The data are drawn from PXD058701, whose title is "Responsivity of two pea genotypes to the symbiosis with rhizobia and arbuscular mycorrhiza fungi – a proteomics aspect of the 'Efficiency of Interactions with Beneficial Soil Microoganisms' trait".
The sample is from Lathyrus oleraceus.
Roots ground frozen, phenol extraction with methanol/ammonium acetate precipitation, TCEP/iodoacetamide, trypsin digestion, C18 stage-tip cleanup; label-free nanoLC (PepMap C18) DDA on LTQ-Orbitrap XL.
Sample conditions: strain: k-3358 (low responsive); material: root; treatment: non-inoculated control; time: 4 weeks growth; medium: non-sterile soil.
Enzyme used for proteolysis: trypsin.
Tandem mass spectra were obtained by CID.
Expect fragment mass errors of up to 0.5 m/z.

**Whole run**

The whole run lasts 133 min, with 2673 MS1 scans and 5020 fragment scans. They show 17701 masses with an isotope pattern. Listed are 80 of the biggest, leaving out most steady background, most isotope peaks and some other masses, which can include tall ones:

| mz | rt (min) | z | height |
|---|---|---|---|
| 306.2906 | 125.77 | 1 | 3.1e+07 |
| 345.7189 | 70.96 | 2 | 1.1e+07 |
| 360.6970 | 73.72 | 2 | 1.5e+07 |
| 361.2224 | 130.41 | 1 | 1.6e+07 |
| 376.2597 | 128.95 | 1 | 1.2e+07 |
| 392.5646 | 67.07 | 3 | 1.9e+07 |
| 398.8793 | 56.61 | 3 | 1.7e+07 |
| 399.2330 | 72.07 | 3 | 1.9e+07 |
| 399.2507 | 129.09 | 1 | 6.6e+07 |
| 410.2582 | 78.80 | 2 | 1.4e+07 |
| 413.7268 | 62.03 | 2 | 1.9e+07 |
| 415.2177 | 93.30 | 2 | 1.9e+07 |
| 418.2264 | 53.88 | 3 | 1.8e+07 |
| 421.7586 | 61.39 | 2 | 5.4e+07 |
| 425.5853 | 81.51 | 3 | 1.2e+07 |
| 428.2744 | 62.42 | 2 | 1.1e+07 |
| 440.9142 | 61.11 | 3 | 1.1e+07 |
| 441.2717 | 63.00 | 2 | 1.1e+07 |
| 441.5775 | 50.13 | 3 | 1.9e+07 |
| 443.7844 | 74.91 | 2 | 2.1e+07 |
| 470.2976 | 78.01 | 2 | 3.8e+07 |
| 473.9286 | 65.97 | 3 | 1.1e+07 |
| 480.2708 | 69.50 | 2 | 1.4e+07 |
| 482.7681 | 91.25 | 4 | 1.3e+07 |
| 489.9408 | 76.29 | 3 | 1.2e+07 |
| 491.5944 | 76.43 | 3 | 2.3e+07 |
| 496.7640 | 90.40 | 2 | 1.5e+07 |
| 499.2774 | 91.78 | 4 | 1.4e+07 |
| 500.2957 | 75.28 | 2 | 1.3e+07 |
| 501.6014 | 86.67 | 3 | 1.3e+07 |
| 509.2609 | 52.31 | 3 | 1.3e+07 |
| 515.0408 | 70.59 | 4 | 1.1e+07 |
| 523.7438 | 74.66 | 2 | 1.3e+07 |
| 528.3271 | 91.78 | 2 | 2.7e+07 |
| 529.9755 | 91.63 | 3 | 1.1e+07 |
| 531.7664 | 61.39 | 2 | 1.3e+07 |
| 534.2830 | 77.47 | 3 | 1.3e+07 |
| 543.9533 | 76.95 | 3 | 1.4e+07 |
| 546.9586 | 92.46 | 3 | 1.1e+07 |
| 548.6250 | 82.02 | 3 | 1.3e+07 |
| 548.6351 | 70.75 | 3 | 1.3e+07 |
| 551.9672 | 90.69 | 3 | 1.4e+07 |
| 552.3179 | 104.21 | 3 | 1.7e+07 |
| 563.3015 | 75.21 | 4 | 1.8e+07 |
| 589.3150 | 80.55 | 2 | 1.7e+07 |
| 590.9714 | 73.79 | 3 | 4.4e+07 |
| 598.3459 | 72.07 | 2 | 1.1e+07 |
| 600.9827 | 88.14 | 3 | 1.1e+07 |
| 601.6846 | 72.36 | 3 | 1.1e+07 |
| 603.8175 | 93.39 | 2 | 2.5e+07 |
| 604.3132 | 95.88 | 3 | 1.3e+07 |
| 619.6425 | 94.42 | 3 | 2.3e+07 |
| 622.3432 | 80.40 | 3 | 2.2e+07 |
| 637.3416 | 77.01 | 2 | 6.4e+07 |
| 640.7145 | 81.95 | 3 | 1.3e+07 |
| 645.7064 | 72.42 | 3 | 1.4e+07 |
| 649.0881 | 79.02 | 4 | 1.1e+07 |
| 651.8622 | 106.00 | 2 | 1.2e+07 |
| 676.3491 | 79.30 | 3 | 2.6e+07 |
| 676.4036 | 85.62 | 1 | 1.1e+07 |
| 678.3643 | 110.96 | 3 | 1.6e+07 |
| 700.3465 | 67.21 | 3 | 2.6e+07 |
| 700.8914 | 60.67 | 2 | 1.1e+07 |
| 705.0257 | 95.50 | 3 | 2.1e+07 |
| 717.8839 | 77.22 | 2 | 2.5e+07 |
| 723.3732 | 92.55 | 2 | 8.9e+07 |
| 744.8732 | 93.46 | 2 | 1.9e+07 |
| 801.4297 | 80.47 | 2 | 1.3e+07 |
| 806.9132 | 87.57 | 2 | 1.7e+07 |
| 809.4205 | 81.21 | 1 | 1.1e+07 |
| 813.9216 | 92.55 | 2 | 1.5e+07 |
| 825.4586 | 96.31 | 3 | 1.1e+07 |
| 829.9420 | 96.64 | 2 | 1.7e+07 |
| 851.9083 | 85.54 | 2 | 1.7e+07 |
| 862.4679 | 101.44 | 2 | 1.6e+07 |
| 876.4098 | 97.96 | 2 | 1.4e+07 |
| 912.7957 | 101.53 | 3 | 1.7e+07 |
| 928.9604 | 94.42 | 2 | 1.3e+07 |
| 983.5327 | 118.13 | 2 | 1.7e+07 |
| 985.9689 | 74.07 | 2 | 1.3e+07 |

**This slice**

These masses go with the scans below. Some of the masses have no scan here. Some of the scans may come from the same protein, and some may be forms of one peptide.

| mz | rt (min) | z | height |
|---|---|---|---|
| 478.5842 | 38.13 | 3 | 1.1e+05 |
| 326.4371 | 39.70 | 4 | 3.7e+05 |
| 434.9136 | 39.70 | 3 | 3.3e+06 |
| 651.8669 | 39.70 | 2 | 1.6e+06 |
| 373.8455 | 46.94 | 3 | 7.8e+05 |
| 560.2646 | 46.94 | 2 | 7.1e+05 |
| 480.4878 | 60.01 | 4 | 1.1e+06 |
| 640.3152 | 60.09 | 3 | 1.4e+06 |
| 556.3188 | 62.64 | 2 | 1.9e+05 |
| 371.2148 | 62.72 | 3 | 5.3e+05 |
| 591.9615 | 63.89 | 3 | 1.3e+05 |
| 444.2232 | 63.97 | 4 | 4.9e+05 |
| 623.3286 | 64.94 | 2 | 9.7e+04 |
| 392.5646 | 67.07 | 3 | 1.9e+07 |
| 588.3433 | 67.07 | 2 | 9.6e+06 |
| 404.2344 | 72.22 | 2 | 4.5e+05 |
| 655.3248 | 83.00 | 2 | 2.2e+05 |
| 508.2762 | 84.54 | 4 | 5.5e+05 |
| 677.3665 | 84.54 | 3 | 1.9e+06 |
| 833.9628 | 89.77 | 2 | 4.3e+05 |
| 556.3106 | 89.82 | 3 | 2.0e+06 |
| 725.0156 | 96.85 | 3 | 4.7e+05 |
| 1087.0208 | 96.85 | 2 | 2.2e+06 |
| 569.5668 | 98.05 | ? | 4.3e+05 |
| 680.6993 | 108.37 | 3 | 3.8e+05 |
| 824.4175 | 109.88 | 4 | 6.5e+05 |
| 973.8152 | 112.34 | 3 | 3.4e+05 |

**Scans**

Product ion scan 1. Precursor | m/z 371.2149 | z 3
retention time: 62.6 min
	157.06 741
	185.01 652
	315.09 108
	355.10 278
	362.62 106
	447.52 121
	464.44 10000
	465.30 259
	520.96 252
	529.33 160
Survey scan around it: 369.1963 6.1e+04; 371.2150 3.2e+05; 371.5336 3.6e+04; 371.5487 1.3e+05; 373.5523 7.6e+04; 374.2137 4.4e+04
Fragment matches: y4+ = 529.33; y8++ = 464.44; y9++ = 520.96; b2+ = 185.01; b4-H2O+ = 355.10; a2+ = 157.06
Potential peptides: {"ALGMPLERPK": 0.90}

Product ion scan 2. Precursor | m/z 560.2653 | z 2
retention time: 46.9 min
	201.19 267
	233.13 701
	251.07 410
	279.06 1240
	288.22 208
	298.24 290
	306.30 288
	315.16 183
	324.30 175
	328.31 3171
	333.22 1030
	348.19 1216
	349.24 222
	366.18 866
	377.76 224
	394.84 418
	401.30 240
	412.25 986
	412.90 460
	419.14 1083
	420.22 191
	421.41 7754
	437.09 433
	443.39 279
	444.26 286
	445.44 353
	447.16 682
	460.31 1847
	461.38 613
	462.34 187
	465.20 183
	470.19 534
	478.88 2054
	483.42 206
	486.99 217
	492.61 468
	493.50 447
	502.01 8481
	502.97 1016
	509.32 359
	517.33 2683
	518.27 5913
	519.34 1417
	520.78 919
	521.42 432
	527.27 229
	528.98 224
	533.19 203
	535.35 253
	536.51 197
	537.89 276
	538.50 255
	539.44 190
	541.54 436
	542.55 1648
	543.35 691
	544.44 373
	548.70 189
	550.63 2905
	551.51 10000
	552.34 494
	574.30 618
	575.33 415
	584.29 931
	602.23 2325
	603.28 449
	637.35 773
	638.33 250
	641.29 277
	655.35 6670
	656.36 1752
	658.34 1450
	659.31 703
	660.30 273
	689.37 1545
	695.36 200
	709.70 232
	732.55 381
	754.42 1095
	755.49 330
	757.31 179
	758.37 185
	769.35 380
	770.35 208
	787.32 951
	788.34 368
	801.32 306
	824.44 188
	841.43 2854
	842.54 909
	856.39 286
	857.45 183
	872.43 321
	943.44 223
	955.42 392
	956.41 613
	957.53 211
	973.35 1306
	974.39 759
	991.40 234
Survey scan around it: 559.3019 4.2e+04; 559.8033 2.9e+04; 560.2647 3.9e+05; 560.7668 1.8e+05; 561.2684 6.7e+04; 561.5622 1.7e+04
Fragment matches: y2+ = 333.22; y4+ = 518.27; y5+ = 655.35; y5++ = 328.31; y6+ = 754.42; y7+ = 841.43; y7++ = 421.41; y8++ = 478.88; b2+ = 279.06; b3+ = 366.18; b4+ = 465.20; b5+ = 602.23; b6+ = 659.31; b7+ = 787.32; b8+ = 973.35; y2-H2O+ = 315.16; y3-NH3+ = 444.26; y5-H2O+ = 637.35; y7-H2O++ = 412.25; b3-H2O+ = 348.19; b4-H2O+ = 447.16; b5-H2O+ = 584.29; b6-H2O+ = 641.29; b7-H2O+ = 769.35; b8-H2O+ = 955.42; a2+ = 251.07; a5+ = 574.30; precursor-H2O++ = 551.51; y4+ M+1 = 519.34; b5+ M+1 = 603.28; y5+ M+1 = 656.36; b6+ M+1 = 660.30; y6+ M+1 = 755.49; b7+ M+1 = 788.34; y7+ M+1 = 842.54; b8+ M+1 = 974.39
Potential peptides: {"YDSVHGQWK": 0.99}

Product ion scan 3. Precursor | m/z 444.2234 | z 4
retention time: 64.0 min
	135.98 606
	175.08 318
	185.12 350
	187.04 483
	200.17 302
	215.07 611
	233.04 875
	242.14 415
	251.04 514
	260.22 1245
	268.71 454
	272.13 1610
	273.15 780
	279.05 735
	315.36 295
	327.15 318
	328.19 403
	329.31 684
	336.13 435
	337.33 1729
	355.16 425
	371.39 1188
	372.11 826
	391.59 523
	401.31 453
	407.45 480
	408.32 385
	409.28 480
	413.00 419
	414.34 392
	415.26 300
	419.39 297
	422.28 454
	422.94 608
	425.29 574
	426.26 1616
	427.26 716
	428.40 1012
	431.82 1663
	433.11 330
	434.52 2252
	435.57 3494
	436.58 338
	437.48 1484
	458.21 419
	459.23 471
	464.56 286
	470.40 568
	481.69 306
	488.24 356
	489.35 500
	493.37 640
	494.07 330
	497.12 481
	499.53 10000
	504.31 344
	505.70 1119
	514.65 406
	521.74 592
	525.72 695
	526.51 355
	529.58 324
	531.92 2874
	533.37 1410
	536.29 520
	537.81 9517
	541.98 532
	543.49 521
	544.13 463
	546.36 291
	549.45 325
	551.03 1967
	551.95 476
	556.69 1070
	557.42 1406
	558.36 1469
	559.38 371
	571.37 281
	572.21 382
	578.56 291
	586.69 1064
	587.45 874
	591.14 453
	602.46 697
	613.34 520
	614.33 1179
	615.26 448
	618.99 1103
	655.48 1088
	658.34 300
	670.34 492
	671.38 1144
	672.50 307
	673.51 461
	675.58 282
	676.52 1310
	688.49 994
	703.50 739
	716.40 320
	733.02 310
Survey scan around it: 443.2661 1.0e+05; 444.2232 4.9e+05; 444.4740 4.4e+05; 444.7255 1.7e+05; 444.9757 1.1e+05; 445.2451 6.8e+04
Fragment matches: y2+ = 260.22; y4+ = 536.29; y5++ = 337.33; y8++ = 558.36; y9++ = 586.69; y10++ = 655.48; y10+++ = 437.48; y12+++ = 499.53; y13+++ = 537.81; b2+ = 279.05; b12+++ = 505.70
Potential peptides: {"YDSVHGQWKHFELK": 0.99}

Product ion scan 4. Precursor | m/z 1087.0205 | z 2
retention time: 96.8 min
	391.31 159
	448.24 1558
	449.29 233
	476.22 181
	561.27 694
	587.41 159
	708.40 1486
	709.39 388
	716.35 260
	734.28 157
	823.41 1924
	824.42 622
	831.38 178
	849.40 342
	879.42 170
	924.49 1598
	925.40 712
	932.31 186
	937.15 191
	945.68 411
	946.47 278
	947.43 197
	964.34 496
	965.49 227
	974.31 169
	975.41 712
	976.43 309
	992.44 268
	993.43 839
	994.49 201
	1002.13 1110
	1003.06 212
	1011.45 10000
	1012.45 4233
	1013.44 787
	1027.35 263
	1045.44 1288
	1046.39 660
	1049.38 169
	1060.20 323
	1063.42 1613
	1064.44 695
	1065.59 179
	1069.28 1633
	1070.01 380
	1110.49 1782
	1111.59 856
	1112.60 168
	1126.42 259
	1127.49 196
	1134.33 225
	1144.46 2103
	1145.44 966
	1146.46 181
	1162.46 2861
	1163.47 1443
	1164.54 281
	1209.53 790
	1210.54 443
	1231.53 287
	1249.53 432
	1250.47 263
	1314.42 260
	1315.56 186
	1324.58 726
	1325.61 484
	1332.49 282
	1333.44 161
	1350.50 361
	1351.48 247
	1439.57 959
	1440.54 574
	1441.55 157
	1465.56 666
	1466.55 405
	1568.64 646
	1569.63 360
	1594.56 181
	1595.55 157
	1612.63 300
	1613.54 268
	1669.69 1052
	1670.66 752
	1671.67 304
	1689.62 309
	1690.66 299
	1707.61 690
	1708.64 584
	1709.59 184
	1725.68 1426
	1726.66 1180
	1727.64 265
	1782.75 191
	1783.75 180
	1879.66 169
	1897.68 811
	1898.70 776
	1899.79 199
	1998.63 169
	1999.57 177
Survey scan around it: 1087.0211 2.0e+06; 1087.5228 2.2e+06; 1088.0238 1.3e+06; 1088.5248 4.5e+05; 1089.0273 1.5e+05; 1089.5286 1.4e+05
Fragment matches: y4+ = 448.24; y5+ = 561.27; y6+ = 708.40; y7+ = 823.41; y8+ = 924.49; y9+ = 1011.45; y10+ = 1110.49; y11+ = 1209.53; y12+ = 1324.58; y13+ = 1439.57; y14+ = 1568.64; y15+ = 1669.69; y18++ = 1002.13; b7+ = 734.28; b8+ = 849.40; b9+ = 964.34; b10+ = 1063.42; b11+ = 1162.46; b12+ = 1249.53; b13+ = 1350.50; b14+ = 1465.56; b15+ = 1612.63; b16+ = 1725.68; b17+ = 1782.75; b18+ = 1897.68; y9-H2O+ = 993.43; b7-H2O+ = 716.35; b10-H2O+ = 1045.44; b11-H2O+ = 1144.46; b12-H2O+ = 1231.53; b13-H2O+ = 1332.49; y4+ M+1 = 449.29; y6+ M+1 = 709.39; y7+ M+1 = 824.42; y8+ M+1 = 925.40; b9+ M+1 = 965.49; y9-H2O+ M+1 = 994.49; y9+ M+1 = 1012.45; b10-H2O+ M+1 = 1046.39; b10+ M+1 = 1064.44; y10+ M+1 = 1111.59; b11-H2O+ M+1 = 1145.44; b11+ M+1 = 1163.47; y11+ M+1 = 1210.54; b12+ M+1 = 1250.47; y12+ M+1 = 1325.61; b13-H2O+ M+1 = 1333.44; b13+ M+1 = 1351.48; y13+ M+1 = 1440.54; b14+ M+1 = 1466.55; y14+ M+1 = 1569.63; b15+ M+1 = 1613.54; y15+ M+1 = 1670.66; b16+ M+1 = 1726.66; b17+ M+1 = 1783.75; b18+ M+1 = 1898.70
Potential peptides: {"GILGYTEDDVVSTDFIGDTR": 0.99}

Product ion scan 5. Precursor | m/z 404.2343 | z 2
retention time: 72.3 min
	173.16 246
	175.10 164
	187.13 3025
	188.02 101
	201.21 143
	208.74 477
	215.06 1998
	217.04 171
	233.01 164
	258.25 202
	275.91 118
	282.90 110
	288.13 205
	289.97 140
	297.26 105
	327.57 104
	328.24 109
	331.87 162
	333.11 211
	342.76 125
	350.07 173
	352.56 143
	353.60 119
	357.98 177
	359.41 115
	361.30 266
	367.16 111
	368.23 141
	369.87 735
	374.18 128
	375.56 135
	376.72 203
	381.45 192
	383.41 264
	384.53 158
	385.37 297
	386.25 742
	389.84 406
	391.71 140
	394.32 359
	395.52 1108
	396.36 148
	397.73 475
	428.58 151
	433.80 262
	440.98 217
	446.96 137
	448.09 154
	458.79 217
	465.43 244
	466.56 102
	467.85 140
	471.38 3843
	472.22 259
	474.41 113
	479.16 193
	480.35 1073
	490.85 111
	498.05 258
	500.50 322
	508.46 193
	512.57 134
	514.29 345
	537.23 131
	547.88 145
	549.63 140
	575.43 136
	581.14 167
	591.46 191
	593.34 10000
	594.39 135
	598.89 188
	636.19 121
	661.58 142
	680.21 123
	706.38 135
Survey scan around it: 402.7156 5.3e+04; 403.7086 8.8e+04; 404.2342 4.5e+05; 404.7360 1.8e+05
Fragment matches: y3+ = 333.11; y4+ = 480.35; y5+ = 593.34; b2+ = 215.06; y2-H2O+ = 258.25; b5-H2O+ = 514.29; a2+ = 187.13; precursor-H2O++ = 395.52; y5+ M+1 = 594.39
Potential peptides: {"TLLFGEK": 0.98}

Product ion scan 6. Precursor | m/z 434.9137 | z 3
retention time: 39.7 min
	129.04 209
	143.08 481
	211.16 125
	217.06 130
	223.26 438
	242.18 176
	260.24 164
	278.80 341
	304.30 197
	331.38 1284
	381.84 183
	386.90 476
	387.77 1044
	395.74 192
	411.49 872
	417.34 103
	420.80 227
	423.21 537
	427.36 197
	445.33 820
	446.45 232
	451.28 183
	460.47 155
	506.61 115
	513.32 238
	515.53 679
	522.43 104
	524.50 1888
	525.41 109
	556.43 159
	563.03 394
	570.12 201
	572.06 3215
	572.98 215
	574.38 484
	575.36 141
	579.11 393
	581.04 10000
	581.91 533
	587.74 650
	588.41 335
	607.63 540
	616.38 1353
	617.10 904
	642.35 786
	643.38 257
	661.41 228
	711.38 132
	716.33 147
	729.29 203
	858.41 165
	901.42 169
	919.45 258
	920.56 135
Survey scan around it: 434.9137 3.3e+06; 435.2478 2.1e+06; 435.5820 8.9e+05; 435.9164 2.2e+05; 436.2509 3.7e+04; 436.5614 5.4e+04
Fragment matches: y4+ = 445.33; y4++ = 223.26; y5+ = 574.38; y6+ = 661.41; y6++ = 331.38; y8+ = 919.45; y9++ = 524.50; y10++ = 581.04; y10+++ = 387.77; y11++ = 616.38; y11+++ = 411.49; b2+ = 143.08; b5+ = 513.32; b6+ = 642.35; b7+ = 729.29; b8+ = 858.41; b11++ = 579.11; y10-H2O++ = 572.06; b8-H2O++ = 420.80; y4+ M+1 = 446.45; y5+ M+1 = 575.36; y8+ M+1 = 920.56
Potential peptides: {"AAIKEESEGKLK": 0.99}

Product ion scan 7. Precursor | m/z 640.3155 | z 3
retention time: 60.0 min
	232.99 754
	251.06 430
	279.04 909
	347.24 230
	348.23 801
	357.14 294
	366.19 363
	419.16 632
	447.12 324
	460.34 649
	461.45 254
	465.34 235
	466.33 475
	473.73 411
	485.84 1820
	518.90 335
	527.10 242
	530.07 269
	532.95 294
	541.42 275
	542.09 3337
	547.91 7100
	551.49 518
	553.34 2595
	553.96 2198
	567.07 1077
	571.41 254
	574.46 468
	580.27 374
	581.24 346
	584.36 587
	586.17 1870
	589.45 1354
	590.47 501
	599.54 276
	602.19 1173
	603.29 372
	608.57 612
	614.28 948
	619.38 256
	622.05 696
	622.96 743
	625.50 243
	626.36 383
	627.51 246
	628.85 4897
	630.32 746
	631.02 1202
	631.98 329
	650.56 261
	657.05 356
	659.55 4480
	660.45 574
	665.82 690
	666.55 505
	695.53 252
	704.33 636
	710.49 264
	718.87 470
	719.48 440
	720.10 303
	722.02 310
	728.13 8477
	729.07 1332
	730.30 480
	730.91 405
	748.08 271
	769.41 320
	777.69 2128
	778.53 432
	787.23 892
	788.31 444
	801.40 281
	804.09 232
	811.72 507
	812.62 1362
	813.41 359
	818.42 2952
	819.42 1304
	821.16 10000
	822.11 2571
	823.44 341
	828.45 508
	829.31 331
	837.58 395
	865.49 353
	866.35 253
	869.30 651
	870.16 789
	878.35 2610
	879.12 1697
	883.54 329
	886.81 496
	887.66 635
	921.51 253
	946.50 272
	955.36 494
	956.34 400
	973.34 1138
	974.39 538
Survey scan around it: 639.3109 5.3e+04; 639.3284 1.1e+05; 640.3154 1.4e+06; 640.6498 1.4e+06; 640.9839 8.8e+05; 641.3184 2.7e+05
Compared with scan 2, the neutral mass is about 799.41 Da heavier. Recurring here: scan 2's b2+, b3+, b5+, b7+ and b8+. Moved by the same mass, divided by the ion's charge: that scan's y5++ to 728.13 (y12++ here), y7++ to 821.16 (y14++ here).
Fragment matches: y3+ = 347.24; y4+ = 460.34; y5+ = 589.45; y6+ = 704.33; y7+ = 818.42; y8+ = 946.50; y9++ = 567.07; y10++ = 631.02; y11++ = 659.55; y12++ = 728.13; y12+++ = 485.84; y14++ = 821.16; y14+++ = 547.91; b2+ = 279.04; b3+ = 366.19; b5+ = 602.19; b7+ = 787.23; b8+ = 973.34; b4-H2O+ = 447.12; a2+ = 251.06; y13++ or b13-H2O++ = 777.69; y4+ M+1 = 461.45; y5+ M+1 = 590.47; b5+ M+1 = 603.29; b7+ M+1 = 788.31; y7+ M+1 = 819.42; b8+ M+1 = 974.39
Potential peptides: {"YDSVHGQWKNDELTVK": 0.99}

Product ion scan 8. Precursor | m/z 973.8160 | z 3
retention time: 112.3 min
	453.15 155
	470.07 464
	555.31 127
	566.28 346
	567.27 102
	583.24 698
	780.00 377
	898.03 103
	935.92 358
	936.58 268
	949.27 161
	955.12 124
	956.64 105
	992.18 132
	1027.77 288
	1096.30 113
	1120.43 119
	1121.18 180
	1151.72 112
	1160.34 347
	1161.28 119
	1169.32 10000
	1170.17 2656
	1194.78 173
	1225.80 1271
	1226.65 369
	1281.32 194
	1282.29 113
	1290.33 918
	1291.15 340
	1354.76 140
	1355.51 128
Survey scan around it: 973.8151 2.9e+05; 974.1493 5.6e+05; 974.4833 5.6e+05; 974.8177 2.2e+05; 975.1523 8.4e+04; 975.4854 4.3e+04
Fragment matches: y20++ = 1027.77; y22++ = 1169.32; y22+++ = 780.00; y23++ = 1225.80; y24++ = 1290.33; y26+++ = 935.92; b4+ = 470.07; b5+ = 583.24; y22-H2O++ = 1160.34; b5-NH3+ = 566.28; b5-NH3+ M+1 = 567.27
Potential peptides: {"NPEEIPWASTGADIIVESTGVFTDKDK": 0.90}

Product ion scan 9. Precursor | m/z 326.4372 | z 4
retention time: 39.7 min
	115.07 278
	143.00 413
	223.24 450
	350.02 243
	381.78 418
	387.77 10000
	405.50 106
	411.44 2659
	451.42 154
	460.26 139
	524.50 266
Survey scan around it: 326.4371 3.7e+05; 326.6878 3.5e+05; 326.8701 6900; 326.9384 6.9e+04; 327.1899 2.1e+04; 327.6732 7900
The same neutral mass as scan 6, at another charge and at about the same time. Recurring here: that scan's b2+, y4++, y9++, y10+++ and y11+++.
Fragment matches: y4++ = 223.24; y9++ = 524.50; y9+++ = 350.02; y10+++ = 387.77; y11+++ = 411.44; b2+ = 143.00; a2+ = 115.07
Potential peptides: {"AAIKEESEGKLK": 0.90}

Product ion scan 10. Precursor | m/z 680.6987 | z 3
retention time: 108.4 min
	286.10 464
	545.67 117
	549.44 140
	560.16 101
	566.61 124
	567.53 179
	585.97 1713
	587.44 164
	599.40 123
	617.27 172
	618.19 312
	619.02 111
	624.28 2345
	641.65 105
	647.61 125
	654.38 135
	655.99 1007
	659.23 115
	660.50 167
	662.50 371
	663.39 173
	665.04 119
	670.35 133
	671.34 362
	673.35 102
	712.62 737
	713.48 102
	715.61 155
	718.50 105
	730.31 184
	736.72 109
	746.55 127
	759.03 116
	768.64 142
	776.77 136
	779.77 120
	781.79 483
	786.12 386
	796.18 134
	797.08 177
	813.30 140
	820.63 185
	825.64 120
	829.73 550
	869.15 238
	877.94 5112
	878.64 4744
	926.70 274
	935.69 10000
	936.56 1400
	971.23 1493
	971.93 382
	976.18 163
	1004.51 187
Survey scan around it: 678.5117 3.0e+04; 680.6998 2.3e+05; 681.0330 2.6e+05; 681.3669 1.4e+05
Fragment matches: y13++ = 655.99; y14++ = 712.62; y15++ = 786.12; y16++ = 829.73; y17++ = 877.94; y17+++ = 585.97; y18++ = 935.69; y18+++ = 624.28; y19++ = 971.23; b3+ = 286.10; y17-H2O++ = 869.15
Potential peptides: {"VADPSFLGYFIDKGVAAAAK": 0.99}

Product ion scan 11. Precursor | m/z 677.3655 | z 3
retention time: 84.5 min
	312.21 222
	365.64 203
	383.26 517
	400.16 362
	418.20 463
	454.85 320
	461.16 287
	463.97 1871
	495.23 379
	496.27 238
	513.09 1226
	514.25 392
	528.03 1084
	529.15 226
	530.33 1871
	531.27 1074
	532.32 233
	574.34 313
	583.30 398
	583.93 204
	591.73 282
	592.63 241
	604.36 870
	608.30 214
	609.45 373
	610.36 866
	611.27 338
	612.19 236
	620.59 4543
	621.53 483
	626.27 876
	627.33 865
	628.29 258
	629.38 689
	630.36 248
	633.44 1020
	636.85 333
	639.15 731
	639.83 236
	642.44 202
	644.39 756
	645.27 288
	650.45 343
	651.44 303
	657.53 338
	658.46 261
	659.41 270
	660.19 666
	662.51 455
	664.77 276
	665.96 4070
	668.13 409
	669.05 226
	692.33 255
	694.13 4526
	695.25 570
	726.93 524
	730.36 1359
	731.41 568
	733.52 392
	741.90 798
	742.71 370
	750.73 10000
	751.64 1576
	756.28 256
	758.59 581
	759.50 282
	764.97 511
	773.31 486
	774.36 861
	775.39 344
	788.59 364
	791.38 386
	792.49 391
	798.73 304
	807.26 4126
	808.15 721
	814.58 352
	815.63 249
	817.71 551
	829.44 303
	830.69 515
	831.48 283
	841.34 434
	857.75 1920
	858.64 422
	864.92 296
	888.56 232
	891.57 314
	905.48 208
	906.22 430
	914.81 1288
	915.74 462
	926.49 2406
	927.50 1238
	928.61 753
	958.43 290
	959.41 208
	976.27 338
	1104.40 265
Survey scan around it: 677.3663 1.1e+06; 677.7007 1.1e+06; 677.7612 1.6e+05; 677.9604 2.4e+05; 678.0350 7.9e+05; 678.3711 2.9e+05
Fragment matches: y2+ = 312.21; y3+ = 383.26; y4+ = 530.33; y5+ = 629.38; y6+ = 730.36; y7+ = 829.44; y8+ = 926.49; y8++ = 463.97; y9++ = 528.03; y11++ = 620.59; y12++ = 694.13; y14++ = 807.26; y15++ = 857.75; y16++ = 914.81; y16+++ = 610.36; b4+ = 418.20; b6+ = 644.39; b7+ = 791.38; b4-H2O+ = 400.16; b6-H2O+ = 626.27; b7-NH3+ = 774.36; y13++ or b14++ = 750.73; y5+ M+1 = 630.36; b6+ M+1 = 645.27; y6+ M+1 = 731.41; b7-NH3+ M+1 = 775.39; y8+ M+1 = 927.50
Potential peptides: {"DSNTLLFGQKPVTVFAHR": 0.99}

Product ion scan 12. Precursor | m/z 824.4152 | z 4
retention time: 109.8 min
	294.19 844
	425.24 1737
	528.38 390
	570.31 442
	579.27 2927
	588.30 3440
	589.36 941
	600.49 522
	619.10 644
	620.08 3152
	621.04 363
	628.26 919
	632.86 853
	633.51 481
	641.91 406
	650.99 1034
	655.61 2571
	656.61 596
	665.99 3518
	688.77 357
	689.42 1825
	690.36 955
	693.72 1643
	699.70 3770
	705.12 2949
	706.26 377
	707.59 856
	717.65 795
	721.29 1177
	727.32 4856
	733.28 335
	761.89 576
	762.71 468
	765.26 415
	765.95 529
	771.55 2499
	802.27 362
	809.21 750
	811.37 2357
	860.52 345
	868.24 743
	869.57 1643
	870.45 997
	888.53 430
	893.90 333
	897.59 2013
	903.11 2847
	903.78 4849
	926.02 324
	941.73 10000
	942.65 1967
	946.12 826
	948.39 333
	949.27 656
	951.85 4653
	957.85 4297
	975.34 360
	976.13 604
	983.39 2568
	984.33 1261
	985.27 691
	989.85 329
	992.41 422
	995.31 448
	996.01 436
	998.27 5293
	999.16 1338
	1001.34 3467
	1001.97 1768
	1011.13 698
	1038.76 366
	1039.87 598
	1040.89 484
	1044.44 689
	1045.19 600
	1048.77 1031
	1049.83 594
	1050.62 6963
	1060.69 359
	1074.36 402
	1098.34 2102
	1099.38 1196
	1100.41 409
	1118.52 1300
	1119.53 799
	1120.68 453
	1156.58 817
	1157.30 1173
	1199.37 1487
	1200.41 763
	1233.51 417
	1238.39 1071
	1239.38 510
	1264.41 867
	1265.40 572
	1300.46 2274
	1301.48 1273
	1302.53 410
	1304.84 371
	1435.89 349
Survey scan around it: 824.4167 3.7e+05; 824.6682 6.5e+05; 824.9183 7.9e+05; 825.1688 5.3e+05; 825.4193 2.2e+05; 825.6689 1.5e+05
Fragment matches: y2+ = 294.19; y3+ = 425.24; y4+ = 588.30; y5+ = 689.42; y7+ = 983.39; y8+ = 1098.34; y9+ = 1199.37; y10+ = 1300.46; y10++ = 650.99; y11++ = 707.59; b8+ = 897.59; b11++ = 620.08; b12++ = 655.61; b13++ = 705.12; b14++ = 761.89; b16++ = 868.24; b16+++ = 579.27; b17++ = 941.73; b17+++ = 628.26; b18++ = 998.27; b18+++ = 665.99; b19++ = 1048.77; b19+++ = 699.70; b21++ = 1156.58; b21+++ = 771.55; b22++ = 1238.39; b25++ = 1435.89; b25+++ = 957.85; b26+++ = 1001.34; b27+++ = 1050.62; y6-H2O+ = 802.27; b23+++ or a8+ = 869.57; y4+ M+1 = 589.36; y5+ M+1 = 690.36; y7+ M+1 = 984.33; y9+ M+1 = 1200.41; y10+ M+1 = 1301.48
Potential peptides: {"VALKRDDVELVAVNDPFITTDYMTYMFK": 0.99}

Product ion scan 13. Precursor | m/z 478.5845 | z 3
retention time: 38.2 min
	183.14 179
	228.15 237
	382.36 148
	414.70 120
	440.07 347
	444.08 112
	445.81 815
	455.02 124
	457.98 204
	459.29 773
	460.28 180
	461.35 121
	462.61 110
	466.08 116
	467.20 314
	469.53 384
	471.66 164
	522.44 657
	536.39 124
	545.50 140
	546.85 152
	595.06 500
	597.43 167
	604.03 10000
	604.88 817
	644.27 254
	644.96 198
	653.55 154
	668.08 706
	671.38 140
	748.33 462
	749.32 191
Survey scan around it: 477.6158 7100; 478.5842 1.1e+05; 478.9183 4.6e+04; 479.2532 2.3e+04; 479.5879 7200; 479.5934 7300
Fragment matches: y4+ = 459.29; y9++ = 522.44; y10++ = 604.03; y11++ = 668.08; y11+++ = 445.81; b2+ = 228.15; b11++ = 644.27; y4+ M+1 = 460.28
Potential peptides: {"VKYSREPDNPTK": 0.99}

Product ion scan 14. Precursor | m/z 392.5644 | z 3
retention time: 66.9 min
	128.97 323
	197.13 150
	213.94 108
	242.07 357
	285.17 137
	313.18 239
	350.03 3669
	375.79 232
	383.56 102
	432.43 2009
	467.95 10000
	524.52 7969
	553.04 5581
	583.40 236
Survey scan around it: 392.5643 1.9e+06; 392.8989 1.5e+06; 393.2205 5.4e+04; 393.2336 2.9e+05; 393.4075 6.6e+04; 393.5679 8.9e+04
Fragment matches: y6++ = 375.79; y7++ = 432.43; y8++ = 467.95; y9++ = 524.52; y9+++ = 350.03; y10++ = 553.04; b2+ = 128.97; b3+ = 242.07; b4+ = 313.18
Potential peptides: {"AGIALNDKFVK": 0.99}

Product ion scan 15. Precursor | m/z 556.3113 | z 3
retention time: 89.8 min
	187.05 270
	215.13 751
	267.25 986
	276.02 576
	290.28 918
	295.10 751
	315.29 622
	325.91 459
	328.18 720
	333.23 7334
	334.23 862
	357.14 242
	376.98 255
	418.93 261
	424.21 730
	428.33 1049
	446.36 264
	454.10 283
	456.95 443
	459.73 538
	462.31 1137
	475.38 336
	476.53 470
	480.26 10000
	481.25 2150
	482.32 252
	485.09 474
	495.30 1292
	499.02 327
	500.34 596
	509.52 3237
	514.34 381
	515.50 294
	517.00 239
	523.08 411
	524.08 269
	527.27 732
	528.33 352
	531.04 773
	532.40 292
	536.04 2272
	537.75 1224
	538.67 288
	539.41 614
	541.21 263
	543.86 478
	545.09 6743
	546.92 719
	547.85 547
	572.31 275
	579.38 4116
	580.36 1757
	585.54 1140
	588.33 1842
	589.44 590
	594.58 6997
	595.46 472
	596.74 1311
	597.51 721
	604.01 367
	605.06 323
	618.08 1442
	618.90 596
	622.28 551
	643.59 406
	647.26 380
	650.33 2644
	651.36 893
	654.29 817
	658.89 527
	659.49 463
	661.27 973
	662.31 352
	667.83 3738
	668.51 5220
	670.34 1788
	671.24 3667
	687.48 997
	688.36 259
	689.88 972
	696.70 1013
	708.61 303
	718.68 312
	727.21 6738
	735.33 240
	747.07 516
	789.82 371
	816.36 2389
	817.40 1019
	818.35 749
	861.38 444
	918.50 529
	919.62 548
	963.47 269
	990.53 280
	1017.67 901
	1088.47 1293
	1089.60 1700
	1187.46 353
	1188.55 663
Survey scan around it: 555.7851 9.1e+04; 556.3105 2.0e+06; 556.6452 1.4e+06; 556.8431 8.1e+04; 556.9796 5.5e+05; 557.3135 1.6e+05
Fragment matches: y3+ = 333.23; y4+ = 480.26; y5+ = 579.38; y5++ = 290.28; y6+ = 650.33; y11++ = 596.74; y12++ = 670.34; y13++ = 727.21; b2+ = 215.13; b3+ = 328.18; b4+ = 475.38; b5+ = 532.40; b6+ = 661.27; b8+ = 918.50; b8++ = 459.73; b9+ = 1017.67; b9++ = 509.52; b10+ = 1088.47; b10++ = 545.09; b11++ = 594.58; b12++ = 667.83; b13++ = 696.70; y4-H2O+ = 462.31; b5-H2O+ = 514.34; b10-H2O++ = 536.04; b11-H2O++ = 585.54; b13-H2O++ = 687.48; y4+ M+1 = 481.25; y5+ M+1 = 580.36; y6+ M+1 = 651.36; b6+ M+1 = 662.31
Potential peptides: {"TLLFGEKEVAVFGTR": 0.99}

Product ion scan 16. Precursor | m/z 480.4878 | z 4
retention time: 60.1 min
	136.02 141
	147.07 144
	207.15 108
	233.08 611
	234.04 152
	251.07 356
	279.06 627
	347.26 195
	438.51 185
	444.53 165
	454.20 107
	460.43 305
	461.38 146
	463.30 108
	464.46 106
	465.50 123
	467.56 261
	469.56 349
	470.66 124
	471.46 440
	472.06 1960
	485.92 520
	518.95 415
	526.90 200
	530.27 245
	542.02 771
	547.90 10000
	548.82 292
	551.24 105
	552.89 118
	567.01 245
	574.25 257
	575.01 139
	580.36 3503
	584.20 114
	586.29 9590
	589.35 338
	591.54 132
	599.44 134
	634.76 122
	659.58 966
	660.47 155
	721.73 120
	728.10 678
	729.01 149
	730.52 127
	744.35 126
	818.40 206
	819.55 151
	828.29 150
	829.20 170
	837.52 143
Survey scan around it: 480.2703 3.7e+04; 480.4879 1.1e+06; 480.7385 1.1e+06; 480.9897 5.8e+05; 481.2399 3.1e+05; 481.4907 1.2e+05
The same neutral mass as scan 7, at another charge and at about the same time. The peaks in common include scan 7's b2+, y4+, y5+, y7+, y9++, y11++, y12++ and y14+++.
Fragment matches: y4+ = 460.43; y5+ = 589.35; y7+ = 818.40; y9++ = 567.01; y11++ = 659.58; y12++ = 728.10; y14+++ = 547.90; y15+++ = 586.29; b2+ = 279.06; a2+ = 251.07; a5+ = 574.25; y15-H2O+++ or y15-NH3+++ = 580.36
Potential peptides: {"YDSVHGQWKNDELTVK": 0.99}

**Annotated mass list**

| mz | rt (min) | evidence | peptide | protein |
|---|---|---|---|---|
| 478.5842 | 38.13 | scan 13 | VKYSREPDNPTK | a variant or close relative of 60S ribosomal protein L17B (A0A9D4WR25) |
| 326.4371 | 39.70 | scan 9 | AAIKEESEGKLK | GAPC1 |
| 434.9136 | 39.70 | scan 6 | AAIKEESEGKLK | GAPC1 |
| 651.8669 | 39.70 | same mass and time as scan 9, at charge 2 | AAIKEESEGKLK | GAPC1 |
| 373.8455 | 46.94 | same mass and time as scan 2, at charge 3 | YDSVHGQWK | GAPC1 |
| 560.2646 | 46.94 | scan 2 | YDSVHGQWK | GAPC1 |
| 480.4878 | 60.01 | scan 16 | YDSVHGQWKNDELTVK | GAPC1 |
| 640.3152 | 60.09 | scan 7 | YDSVHGQWKNDELTVK | GAPC1 |
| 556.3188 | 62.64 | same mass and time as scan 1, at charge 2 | ALGMPLERPK | Citrate synthase (A0A9D5GYC5) |
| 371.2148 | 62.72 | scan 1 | ALGMPLERPK | Citrate synthase (A0A9D5GYC5) |
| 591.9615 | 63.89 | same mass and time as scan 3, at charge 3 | YDSVHGQWKHFELK | a variant or close relative of GAPC1 |
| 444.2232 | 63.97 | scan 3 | YDSVHGQWKHFELK | a variant or close relative of GAPC1 |
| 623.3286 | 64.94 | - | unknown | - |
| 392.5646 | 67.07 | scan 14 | AGIALNDKFVK | GAPC1 |
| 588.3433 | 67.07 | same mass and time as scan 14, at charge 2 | AGIALNDKFVK | GAPC1 |
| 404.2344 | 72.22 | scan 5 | TLLFGEK | GAPC1 (or a close relative) |
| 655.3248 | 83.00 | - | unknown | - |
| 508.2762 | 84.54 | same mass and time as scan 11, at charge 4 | DSNTLLFGQKPVTVFAHR | GAPC1 |
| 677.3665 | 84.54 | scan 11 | DSNTLLFGQKPVTVFAHR | GAPC1 |
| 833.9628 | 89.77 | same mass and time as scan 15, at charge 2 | TLLFGEKEVAVFGTR | a variant or close relative of GAPC1 |
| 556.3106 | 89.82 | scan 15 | TLLFGEKEVAVFGTR | a variant or close relative of GAPC1 |
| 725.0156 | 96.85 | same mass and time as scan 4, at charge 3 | GILGYTEDDVVSTDFIGDTR | GAPC1 |
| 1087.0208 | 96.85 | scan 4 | GILGYTEDDVVSTDFIGDTR | GAPC1 |
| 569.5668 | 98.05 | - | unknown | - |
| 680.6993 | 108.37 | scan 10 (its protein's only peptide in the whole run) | VADPSFLGYFIDKGVAAAAK | UDP-N-acetylglucosamine diphosphorylase 1 (A0A9D4VMH8) (rests on one peptide) |
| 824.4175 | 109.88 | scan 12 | VALKRDDVELVAVNDPFITTDYMTYMFK | GAPC1 |
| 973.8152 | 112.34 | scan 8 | NPEEIPWASTGADIIVESTGVFTDKDK | GAPC1 |

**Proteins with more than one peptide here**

- Scans 2, 3, 4, 5, 6, 7, 8, 9, 11, 12, 14, 15 and 16: 11 peptides of Glyceraldehyde-3-phosphate dehydrogenase, cytosolic (GAPC1, P34922) or of its close relatives.